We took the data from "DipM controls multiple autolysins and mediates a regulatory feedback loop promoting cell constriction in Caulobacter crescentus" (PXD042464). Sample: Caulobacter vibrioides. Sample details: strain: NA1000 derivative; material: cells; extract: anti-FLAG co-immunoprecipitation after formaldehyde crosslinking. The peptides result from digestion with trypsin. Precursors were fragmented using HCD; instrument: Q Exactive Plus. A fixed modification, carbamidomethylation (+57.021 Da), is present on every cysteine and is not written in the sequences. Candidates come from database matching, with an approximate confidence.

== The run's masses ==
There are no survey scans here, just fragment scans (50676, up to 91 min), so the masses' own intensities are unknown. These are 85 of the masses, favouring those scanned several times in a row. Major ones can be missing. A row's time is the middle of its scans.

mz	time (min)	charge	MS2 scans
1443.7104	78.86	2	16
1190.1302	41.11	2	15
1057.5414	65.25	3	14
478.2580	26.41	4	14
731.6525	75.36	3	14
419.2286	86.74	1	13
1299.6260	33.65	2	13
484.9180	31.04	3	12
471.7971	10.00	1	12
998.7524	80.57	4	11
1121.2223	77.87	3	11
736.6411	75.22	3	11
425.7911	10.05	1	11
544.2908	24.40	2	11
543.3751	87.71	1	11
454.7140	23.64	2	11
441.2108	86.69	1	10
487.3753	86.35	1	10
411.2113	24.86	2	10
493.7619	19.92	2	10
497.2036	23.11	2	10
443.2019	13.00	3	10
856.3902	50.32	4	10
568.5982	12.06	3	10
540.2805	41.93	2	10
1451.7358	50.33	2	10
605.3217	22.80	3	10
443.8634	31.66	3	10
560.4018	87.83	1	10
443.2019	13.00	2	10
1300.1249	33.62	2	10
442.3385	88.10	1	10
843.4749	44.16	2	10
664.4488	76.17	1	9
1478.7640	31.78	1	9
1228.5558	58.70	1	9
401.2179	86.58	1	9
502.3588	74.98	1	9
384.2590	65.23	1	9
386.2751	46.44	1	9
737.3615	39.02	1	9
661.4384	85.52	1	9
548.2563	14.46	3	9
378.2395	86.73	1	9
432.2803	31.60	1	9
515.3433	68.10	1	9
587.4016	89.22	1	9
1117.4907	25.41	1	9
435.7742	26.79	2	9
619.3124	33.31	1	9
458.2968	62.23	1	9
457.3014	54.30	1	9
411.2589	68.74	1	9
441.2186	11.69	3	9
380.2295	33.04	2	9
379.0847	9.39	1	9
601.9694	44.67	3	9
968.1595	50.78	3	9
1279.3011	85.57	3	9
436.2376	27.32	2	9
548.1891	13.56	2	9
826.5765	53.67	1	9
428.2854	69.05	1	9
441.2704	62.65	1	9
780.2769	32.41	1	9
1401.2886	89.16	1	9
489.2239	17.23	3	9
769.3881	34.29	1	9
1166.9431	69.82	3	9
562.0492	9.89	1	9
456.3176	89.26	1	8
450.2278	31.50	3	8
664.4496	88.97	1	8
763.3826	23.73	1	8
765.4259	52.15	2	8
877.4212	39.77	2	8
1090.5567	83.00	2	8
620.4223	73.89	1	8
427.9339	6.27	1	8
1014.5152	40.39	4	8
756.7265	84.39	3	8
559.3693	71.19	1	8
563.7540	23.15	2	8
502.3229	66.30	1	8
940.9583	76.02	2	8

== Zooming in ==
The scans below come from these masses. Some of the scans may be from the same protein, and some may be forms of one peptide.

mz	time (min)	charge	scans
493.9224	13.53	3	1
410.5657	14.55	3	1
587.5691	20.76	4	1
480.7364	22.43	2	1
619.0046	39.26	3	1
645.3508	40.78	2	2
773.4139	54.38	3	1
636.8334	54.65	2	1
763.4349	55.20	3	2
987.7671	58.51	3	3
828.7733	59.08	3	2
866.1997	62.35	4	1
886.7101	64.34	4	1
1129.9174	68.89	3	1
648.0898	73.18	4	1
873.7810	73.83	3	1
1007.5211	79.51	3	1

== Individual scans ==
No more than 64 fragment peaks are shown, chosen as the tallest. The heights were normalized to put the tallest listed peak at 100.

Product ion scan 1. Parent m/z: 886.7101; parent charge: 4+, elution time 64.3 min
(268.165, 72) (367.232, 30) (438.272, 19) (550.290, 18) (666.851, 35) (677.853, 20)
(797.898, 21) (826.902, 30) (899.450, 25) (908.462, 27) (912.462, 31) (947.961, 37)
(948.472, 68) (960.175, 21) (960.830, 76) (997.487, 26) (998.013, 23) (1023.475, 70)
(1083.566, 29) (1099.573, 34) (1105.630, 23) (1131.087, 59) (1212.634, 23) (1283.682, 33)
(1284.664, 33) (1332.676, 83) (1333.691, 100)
Annotated peaks: y8 (908.462); y9 (1023.475); y12 (1332.676); y12^2 (666.851); y14^2 (797.898); y17^2 (912.462); y18^2 (947.961); y19^2 (997.487); y22^2 (1131.087); b11 (1099.573); b11^2 (550.290); b12 (1212.634); b13 (1283.682); internal PAV (268.165); internal PAVV (367.232); internal PAVVA (438.272); y18^2+i (948.472)
Proposed sequence: LSPDKTADLTGLAPAVVATAGFDPLVDQGEGYAKR (prob. 90%)
Source protein: Acetyl esterase (CCNA_00810, A0A0H3C6L6)

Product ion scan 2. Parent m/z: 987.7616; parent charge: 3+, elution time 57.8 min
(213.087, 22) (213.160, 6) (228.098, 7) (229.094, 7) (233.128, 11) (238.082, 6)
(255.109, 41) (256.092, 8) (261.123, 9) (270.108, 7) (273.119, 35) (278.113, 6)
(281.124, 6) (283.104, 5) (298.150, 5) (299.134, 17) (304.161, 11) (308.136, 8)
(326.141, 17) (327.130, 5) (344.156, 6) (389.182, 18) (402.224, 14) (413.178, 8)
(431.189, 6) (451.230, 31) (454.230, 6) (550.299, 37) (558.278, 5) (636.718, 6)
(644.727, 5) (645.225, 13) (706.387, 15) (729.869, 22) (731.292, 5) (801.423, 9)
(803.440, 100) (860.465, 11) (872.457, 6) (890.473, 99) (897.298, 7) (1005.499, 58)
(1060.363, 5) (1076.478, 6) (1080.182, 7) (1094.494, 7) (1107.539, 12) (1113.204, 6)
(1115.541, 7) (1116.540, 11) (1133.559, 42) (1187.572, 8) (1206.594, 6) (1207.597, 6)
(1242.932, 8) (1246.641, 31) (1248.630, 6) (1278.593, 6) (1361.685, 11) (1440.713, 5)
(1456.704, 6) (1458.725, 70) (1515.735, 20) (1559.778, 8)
Annotated peaks: no ion series assigned
Proposed sequence: unassigned

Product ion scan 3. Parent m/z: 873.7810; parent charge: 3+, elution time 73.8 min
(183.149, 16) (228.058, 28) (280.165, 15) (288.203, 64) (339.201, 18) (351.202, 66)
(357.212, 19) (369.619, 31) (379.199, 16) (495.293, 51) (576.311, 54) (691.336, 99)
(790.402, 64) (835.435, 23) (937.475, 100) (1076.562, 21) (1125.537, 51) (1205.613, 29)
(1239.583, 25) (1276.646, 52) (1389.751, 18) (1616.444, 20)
Annotated peaks: y5 (576.311); y6 (691.336); y7 (790.402); y8 (937.475); y10 (1125.537); y11 (1239.583); b5 (495.293); b4-NH3 (379.199)
Proposed sequence: QGPIVPFIAETGGLNGMFVDTTAQR (prob. 90%)
Source protein: Bifunctional protein PutA (putA, A0A0H3C5Q1)

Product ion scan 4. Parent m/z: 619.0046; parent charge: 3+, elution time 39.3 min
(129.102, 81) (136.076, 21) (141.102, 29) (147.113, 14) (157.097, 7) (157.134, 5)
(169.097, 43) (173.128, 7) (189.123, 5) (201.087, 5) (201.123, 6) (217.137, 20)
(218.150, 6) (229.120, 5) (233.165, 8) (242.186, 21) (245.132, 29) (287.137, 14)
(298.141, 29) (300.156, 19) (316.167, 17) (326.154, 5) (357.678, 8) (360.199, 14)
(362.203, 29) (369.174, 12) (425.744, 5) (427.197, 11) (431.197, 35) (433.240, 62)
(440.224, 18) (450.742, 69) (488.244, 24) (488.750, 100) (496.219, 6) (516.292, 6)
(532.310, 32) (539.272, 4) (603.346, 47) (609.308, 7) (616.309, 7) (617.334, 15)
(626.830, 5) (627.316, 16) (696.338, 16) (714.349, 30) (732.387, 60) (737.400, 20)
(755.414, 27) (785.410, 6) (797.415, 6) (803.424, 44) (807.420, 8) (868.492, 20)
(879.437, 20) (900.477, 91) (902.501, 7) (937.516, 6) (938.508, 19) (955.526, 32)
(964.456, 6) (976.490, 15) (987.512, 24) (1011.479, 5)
Annotated peaks: y1 (147.113); y2 (218.150); y4 (362.203); y5 (433.240); y6 (532.310); y7 (603.346); y8 (732.387); y9 (803.424); y10 (900.477); y10^2 (450.742); y11 (987.512); y17^2 (807.420); b2 (242.186); b7 (755.414); b8 (868.492); b9 (955.526); b12^2 (626.830); y1-H2O (129.102); y2-NH3 (201.123); y9-H2O (785.410); b7-H2O (737.400); b8-H2O^2 (425.744); b9-H2O (937.516); b9-NH3 (938.508); internal PA-CO (141.102); internal PA (169.097); internal AE (201.087); internal PAE (298.141); internal EAV (300.156); internal PPM (326.154); internal PAEA (369.174); internal PPMT (427.197); internal PPMTSL (627.316)
Proposed sequence: KLPPMTSLSPAEAVAGSAK (prob. 99%)
Source protein: Acetyl esterase (CCNA_00810, A0A0H3C6L6)

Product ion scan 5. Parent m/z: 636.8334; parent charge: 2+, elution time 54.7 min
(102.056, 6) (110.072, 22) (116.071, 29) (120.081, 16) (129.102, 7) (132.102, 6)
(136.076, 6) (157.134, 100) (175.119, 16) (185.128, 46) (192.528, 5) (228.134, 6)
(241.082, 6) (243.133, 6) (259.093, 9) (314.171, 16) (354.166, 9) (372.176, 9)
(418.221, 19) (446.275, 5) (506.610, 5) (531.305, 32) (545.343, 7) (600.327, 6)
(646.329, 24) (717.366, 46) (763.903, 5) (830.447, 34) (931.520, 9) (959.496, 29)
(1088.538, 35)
Annotated peaks: y1 (175.119); y3 (418.221); y4 (531.305); y5 (646.329); y6 (717.366); y7 (830.447); y8 (959.496); y9 (1088.538); b2 (185.128); b3 (314.171); a2 (157.134); internal EE-H2O (241.082); internal LE (243.133); internal EE (259.093); internal LEE-H2O (354.166); internal LEE (372.176); immonium E (102.056)
Proposed sequence: ALEELADLGWR (prob. 99%)
Source protein: 23S rRNA Gm2251 methyltransferase (CCNA_01297, A0A0H3C674)

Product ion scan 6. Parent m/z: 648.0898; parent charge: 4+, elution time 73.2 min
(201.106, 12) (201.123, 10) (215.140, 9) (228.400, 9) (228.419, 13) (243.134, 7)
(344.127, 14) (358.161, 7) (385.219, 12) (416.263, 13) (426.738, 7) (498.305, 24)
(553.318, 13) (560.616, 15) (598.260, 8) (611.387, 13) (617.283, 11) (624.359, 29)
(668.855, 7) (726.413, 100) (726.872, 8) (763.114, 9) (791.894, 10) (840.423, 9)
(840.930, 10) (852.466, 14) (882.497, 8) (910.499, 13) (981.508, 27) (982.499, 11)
Annotated peaks: y4 (416.263); y5 (553.318); y6 (624.359); y8 (852.466); y8^2 (426.738); y9 (981.508); y12^2 (668.855); y14^2 (791.894); y15^2 (840.423); y15^3 (560.616); b3 (385.219); b4 (498.305); b5 (611.387); b6 (726.413); b8 (910.499); a8 (882.497); internal IE-CO (215.140); internal IE (243.134); internal PMD (344.127); internal DIE (358.161); y15^2+i (840.930)
Proposed sequence: RLDLLDPSPMDIEIEDIAHGLAR (prob. 99%)
Source protein: HD family metal-dependent phosphohydrolase (CCNA_03892, A0A0H3ICY6)

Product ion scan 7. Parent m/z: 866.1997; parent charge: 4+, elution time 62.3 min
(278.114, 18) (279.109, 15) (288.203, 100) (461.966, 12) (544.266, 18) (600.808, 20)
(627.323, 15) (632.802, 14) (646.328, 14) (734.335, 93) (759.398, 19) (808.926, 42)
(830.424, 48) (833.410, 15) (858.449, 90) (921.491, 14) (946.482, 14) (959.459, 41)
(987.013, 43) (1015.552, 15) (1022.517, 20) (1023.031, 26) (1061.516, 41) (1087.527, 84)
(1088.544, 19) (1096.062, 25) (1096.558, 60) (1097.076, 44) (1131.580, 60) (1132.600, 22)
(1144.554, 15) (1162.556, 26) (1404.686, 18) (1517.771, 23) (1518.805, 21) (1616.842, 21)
Annotated peaks: y2 (288.203); y6 (734.335); y7 (833.410); y8 (946.482); y9 (1061.516); y10 (1162.556); y12 (1404.686); y13 (1517.771); y13^2 (759.398); y14 (1616.842); y14^2 (808.926); y17^2 (987.013); y18^2 (1022.517); y19^2 (1096.062); y20^2 (1131.580); b8 (830.424); b9 (959.459); b10 (1087.527); b10^2 (544.266); b11^2 (600.808); b30^3 (1096.558); y10-H2O (1144.554); b12-H2O^2 (627.323)
Proposed sequence: LSDSKEAVEQIAFADQIVLNKTDLVSEDDLR (prob. 99%)
Source protein: Low-affinity zinc transport protein (CCNA_00323, A0A0H3C3B1)

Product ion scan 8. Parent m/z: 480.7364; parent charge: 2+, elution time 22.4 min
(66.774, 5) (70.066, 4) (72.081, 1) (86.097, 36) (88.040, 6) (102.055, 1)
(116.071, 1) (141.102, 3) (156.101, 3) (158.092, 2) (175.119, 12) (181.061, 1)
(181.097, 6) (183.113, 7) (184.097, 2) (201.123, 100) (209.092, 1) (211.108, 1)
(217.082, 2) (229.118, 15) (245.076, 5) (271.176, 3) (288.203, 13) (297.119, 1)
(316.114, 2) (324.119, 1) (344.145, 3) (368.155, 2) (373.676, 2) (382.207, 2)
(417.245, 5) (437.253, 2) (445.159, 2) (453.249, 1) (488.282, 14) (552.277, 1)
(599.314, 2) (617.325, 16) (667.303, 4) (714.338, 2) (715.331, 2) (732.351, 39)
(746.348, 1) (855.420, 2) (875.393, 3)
Annotated peaks: y1 (175.119); y2 (288.203); y3 (417.245); y4 (488.282); y5 (617.325); y6 (732.351); b2 (229.118); b3 (344.145); y1-NH3 (158.092); y2-NH3 (271.176); y5-H2O (599.314); y6-H2O (714.338); y6-NH3 (715.331); b2-H2O (211.108); a1 (88.040); a2 (201.123); internal DE-CO (217.082); internal DE (245.076); internal DEA (316.114); internal DEAE (445.159); immonium L/I (86.097); immonium E (102.055)
Proposed sequence: DLDEAELR (prob. 99%)
Source protein: Low-affinity zinc transport protein (CCNA_00323, A0A0H3C3B1)

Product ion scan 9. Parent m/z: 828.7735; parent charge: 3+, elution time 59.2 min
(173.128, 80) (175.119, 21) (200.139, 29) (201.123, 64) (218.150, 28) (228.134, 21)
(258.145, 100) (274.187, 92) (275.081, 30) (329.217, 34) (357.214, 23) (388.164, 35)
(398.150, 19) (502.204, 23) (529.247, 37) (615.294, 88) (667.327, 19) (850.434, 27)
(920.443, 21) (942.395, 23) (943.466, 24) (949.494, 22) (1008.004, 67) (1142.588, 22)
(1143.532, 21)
Annotated peaks: y1 (175.119); y2 (274.187); y8 (850.434); y9 (949.494); y21^2 (1008.004); y24^2 (1142.588); b2 (201.123); b3 (258.145); b4 (357.214); a2 (173.128); a4 (329.217); internal LGG (228.134); internal AGQM (388.164)
Proposed sequence: TVGVIGAGQMGSGIAHVVALGGYDVR (prob. 90%)
Source protein: 3-hydroxybutyryl-CoA dehydrogenase (CCNA_00752, A0A0H3C7Q1)

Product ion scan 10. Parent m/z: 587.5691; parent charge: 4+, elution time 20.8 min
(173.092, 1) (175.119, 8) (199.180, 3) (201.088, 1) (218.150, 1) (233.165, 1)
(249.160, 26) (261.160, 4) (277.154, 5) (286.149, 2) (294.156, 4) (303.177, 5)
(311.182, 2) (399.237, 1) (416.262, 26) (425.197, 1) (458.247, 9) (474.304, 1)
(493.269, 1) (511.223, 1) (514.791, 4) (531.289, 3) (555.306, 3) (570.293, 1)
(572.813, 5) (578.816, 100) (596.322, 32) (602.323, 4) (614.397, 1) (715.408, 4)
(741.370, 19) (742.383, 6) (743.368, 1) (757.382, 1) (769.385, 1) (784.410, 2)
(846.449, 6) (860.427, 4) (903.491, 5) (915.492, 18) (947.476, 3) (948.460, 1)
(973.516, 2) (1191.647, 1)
Annotated peaks: no ion series assigned
Proposed sequence: no reliable match

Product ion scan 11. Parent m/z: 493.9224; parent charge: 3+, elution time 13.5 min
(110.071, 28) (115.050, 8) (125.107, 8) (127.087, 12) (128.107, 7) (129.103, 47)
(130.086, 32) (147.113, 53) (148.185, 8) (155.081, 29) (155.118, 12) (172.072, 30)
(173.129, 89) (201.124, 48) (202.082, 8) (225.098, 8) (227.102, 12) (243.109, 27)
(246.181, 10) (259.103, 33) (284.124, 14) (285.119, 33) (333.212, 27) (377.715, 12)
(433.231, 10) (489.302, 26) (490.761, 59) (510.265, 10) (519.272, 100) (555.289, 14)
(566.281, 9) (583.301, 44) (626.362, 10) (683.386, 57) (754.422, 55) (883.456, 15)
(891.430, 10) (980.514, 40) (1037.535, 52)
Annotated peaks: y1 (147.113); y2 (246.181); y3 (333.212); y5 (489.302); y6 (626.362); y7 (683.386); y8 (754.422); y8^2 (377.715); y9 (883.456); y10 (980.514); y10^2 (490.761); y11 (1037.535); y11^2 (519.272); y13^2 (583.301); b2 (201.124); y1-H2O (129.103); y1-NH3 (130.086); y9-H2O^2 (433.231); y11-H2O^2 (510.265); a2 (173.129); internal GP-CO (127.087); internal GP (155.081); internal NG (172.072); internal SN (202.082); internal PE (227.102); internal NGA (243.109); internal SNG (259.103); internal GPE (284.124); immonium H (110.071)
Proposed sequence: LSNGAGPEAGHGVSVK (prob. 99%)
Source protein: Bifunctional protein PutA (putA, A0A0H3C5Q1)

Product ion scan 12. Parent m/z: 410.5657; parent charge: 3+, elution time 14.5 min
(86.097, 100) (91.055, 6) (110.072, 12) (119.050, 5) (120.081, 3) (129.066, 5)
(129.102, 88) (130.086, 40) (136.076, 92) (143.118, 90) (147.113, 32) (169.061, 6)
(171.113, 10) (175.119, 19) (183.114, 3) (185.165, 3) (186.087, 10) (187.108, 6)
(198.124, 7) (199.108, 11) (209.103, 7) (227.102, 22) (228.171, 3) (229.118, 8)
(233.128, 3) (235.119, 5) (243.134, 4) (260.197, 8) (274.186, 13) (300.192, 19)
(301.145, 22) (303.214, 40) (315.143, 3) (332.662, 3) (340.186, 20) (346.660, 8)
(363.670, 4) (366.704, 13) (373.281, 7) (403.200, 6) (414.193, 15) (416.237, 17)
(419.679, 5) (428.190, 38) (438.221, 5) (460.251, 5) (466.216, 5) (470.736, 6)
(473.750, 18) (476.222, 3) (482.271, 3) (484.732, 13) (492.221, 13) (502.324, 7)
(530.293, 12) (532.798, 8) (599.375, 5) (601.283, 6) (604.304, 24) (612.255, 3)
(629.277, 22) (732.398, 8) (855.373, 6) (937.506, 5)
Annotated peaks: y1 (175.119); y2 (303.214); y5 (604.304); y6 (732.398); y6^2 (366.704); y7^2 (416.237); y8^2 (473.750); y9^2 (530.293); b2 (171.113); a2 (143.118); immonium L/I (86.097)
Proposed sequence: GIIDVKGEDKR (prob. 99%)
Source protein: Low-affinity zinc transport protein (CCNA_00323, A0A0H3C3B1)
Further peaks fit a co-eluting peptide: YGDRHPELLK (3+), giving y1 (147.113); y2 (260.197); y3 (373.281); b4 (492.221); y4 (502.324); y5 (599.375); b5 (629.277); b7 (855.373)

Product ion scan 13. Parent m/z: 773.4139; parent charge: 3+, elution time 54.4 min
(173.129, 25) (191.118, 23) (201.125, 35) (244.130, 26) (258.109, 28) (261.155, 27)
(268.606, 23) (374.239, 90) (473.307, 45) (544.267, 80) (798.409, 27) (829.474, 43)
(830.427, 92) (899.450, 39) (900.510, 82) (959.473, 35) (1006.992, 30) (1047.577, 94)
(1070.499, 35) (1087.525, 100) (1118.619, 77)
Relative to scan 7, this peptide measures about 1143.55 Da lighter. Shared peaks include that scan's b8, b9, b10 and b10^2.
Annotated peaks: y2 (261.155); y3 (374.239); y4 (473.307); y7 (829.474); y8 (900.510); y9 (1047.577); y10 (1118.619); b2 (201.125); b8 (830.427); b9 (959.473); b10 (1087.525); b10^2 (544.267); y2-NH3 (244.130); b10-NH3 (1070.499); a2 (173.129); internal EQ (258.109)
Proposed sequence: LSDSKEAVEQIAFADQIVLNK (prob. 99%)
Source protein: Low-affinity zinc transport protein (CCNA_00323, A0A0H3C3B1)

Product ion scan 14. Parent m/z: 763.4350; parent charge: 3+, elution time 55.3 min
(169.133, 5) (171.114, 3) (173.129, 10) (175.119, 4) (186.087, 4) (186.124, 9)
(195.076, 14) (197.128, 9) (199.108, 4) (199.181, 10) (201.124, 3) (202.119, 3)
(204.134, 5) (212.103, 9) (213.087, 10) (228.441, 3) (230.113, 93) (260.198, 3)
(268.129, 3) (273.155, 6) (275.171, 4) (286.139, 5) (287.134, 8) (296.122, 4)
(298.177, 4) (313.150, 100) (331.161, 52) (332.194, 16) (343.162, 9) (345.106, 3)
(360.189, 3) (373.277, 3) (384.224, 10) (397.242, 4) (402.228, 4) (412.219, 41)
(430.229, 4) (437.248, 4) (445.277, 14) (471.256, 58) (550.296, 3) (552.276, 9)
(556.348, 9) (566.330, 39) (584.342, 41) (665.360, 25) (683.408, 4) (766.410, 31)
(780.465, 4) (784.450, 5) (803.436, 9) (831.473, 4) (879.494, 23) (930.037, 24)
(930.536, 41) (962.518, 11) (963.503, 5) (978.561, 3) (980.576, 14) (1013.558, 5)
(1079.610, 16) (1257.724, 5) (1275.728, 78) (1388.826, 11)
Annotated peaks: y2 (204.134); y3 (275.171); y4 (332.194); y5 (445.277); y7 (665.360); y8 (766.410); y9 (879.494); y10 (978.561); y11 (1079.610); y13 (1275.728); y14 (1388.826); y19^2 (930.037); b2 (230.113); b3 (331.161); b4 (430.229); b10 (1013.558); y2-H2O (186.124); y13-H2O (1257.724); b2-H2O (212.103); b2-NH3 (213.087); b3-H2O (313.150); b4-H2O (412.219); a2 (202.119); internal VP-CO (169.133); internal LG (171.114); internal TV-CO (173.129); internal GAG (186.087); internal VP (197.128); internal PT (199.108); internal TV (201.124); internal PTS-H2O (268.129); internal SGK (273.155); internal PTS (286.139); internal TVP (298.177); internal PTSG (343.162); internal PVTV (397.242); internal PTSGK (471.256); internal PTSGKI (584.342); y19^2+i (930.536)
Proposed sequence: TQTVPTSGKIPVTVLTGYLGAGK (prob. 99%)
Source protein: Low-affinity zinc transport protein (CCNA_00323, A0A0H3C3B1)

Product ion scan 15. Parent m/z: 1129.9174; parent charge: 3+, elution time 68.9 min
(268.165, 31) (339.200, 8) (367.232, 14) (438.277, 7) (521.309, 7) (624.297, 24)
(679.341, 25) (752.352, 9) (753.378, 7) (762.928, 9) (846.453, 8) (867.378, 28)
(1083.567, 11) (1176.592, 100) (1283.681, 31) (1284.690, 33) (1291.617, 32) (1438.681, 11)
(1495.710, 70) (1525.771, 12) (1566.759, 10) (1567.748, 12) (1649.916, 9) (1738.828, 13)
Relative to scan 1, this peptide measures about 156.08 Da lighter. Recurring here: scan 1's b13. Moved by the same mass: that scan's y9 to 867.378 (y8 here), y12 to 1176.592 (y11 here).
Annotated peaks: y6 (624.297); y7 (752.352); y8 (867.378); y11 (1176.592); y12 (1291.617); y13 (1438.681); y14 (1495.710); y15 (1566.759); y17 (1738.828); b13 (1283.681); b17 (1649.916); internal PAV (268.165); internal GLAP (339.200); internal PAVV (367.232); b13+i (1284.690)
Proposed sequence: LSPDKTADLTGLAPAVVATAGFDPLVDQGEGYAK (prob. 90%)
Source protein: Acetyl esterase (CCNA_00810, A0A0H3C6L6)

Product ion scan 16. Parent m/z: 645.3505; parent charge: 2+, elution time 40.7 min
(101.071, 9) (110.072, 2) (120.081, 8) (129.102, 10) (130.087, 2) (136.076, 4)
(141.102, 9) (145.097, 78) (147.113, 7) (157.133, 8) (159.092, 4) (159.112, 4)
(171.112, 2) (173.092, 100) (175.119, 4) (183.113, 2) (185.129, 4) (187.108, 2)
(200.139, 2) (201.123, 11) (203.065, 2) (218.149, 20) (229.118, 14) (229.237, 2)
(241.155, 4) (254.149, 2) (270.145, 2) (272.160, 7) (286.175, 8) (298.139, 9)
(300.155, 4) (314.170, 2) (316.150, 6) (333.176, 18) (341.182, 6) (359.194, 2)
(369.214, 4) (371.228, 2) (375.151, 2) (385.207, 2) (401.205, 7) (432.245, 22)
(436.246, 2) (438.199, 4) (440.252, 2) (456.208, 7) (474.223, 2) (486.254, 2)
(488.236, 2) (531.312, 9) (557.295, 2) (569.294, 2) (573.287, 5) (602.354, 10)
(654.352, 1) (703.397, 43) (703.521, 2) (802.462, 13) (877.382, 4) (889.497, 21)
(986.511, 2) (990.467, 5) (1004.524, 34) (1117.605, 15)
Annotated peaks: y1 (147.113); y2 (218.149); y3 (333.176); y4 (432.245); y5 (531.312); y6 (602.354); y7 (703.397); y8 (802.462); y9 (889.497); y10 (1004.524); y11 (1117.605); b2 (173.092); b3 (286.175); b4 (401.205); b5 (488.236); y1-H2O (129.102); y1-NH3 (130.087); y2-H2O (200.139); y2-NH3 (201.123); y3-NH3 (316.150); y9-H2O^2 (436.246); y10-H2O (986.511); b6-H2O (569.294); a2 (145.097); internal AL-CO (157.133); internal SV-CO (159.112); internal AV (171.112); internal AL (185.129); internal SV (187.108); internal DS (203.065); internal LD (229.118); internal VTA-H2O (254.149); internal VTA (272.160); internal ALD (300.155); internal VVD (314.170); internal SVTA (359.194); internal VTAV (371.228); internal AVVD (385.207)
Proposed sequence: TALDSVTAVVDAK (prob. 99%)
Source protein: Low-affinity zinc transport protein (CCNA_00323, A0A0H3C3B1)

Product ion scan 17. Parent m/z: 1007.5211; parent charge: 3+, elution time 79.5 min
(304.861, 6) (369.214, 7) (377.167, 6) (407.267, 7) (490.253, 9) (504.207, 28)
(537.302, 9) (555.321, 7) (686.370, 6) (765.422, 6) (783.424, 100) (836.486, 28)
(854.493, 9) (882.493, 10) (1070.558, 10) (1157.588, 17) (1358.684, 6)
Annotated peaks: y3 (377.167); y4 (490.253); y6 (686.370); y7 (783.424); y8 (882.493); y10 (1070.558); y11 (1157.588); b4 (369.214); b6 (555.321); b9 (854.493); y7-H2O (765.422); b6-H2O (537.302); b9-H2O (836.486); internal PPVI (407.267); internal PAGYD (504.207)
Proposed sequence: SPIASVVTVPAGYDMIYVSGMVPPVIDDK (prob. 90%)
Source protein: Endoribonuclease L-PSP (CCNA_01143, A0A0H3C8R2)

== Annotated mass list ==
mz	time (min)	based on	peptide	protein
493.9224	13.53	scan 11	LSNGAGPEAGHGVSVK	putA
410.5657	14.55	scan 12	GIIDVKGEDKR	Low-affinity zinc transport protein (A0A0H3C3B1)
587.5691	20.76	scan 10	unknown	-
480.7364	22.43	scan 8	DLDEAELR	Low-affinity zinc transport protein (A0A0H3C3B1)
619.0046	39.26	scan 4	KLPPMTSLSPAEAVAGSAK	Acetyl esterase (A0A0H3C6L6)
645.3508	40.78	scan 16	TALDSVTAVVDAK	Low-affinity zinc transport protein (A0A0H3C3B1)
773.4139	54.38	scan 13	LSDSKEAVEQIAFADQIVLNK	Low-affinity zinc transport protein (A0A0H3C3B1)
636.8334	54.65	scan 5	ALEELADLGWR	23S rRNA Gm2251 methyltransferase (A0A0H3C674)
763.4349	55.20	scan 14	TQTVPTSGKIPVTVLTGYLGAGK	Low-affinity zinc transport protein (A0A0H3C3B1)
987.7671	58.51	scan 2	unknown	-
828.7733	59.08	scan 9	TVGVIGAGQMGSGIAHVVALGGYDVR	3-hydroxybutyryl-CoA dehydrogenase (A0A0H3C7Q1)
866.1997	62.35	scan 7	LSDSKEAVEQIAFADQIVLNKTDLVSEDDLR	Low-affinity zinc transport protein (A0A0H3C3B1)
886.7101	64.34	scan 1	LSPDKTADLTGLAPAVVATAGFDPLVDQGEGYAKR	Acetyl esterase (A0A0H3C6L6)
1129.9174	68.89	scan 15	LSPDKTADLTGLAPAVVATAGFDPLVDQGEGYAK	Acetyl esterase (A0A0H3C6L6)
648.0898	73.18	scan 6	RLDLLDPSPMDIEIEDIAHGLAR	HD family metal-dependent phosphohydrolase (A0A0H3ICY6)
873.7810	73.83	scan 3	QGPIVPFIAETGGLNGMFVDTTAQR	putA
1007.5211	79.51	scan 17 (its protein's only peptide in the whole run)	SPIASVVTVPAGYDMIYVSGMVPPVIDDK	Endoribonuclease L-PSP (A0A0H3C8R2) (rests on one peptide)

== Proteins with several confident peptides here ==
- Scans 1, 4 and 15: 3 peptides of Acetyl esterase (CCNA_00810, A0A0H3C6L6). These scans cover residues 83-101 and 296-330 of its 380 residues.
- Scans 3 and 11: 2 peptides of Bifunctional protein PutA (putA, A0A0H3C5Q1). These scans cover residues 222-237 and 780-804 of its 1029 residues.
- Scans 7, 8, 12, 13, 14 and 16: 6 peptides of Low-affinity zinc transport protein (CCNA_00323, A0A0H3C3B1). These scans cover residues 2-24, 124-136, 142-172, 306-316 and 350-357 of its 365 residues.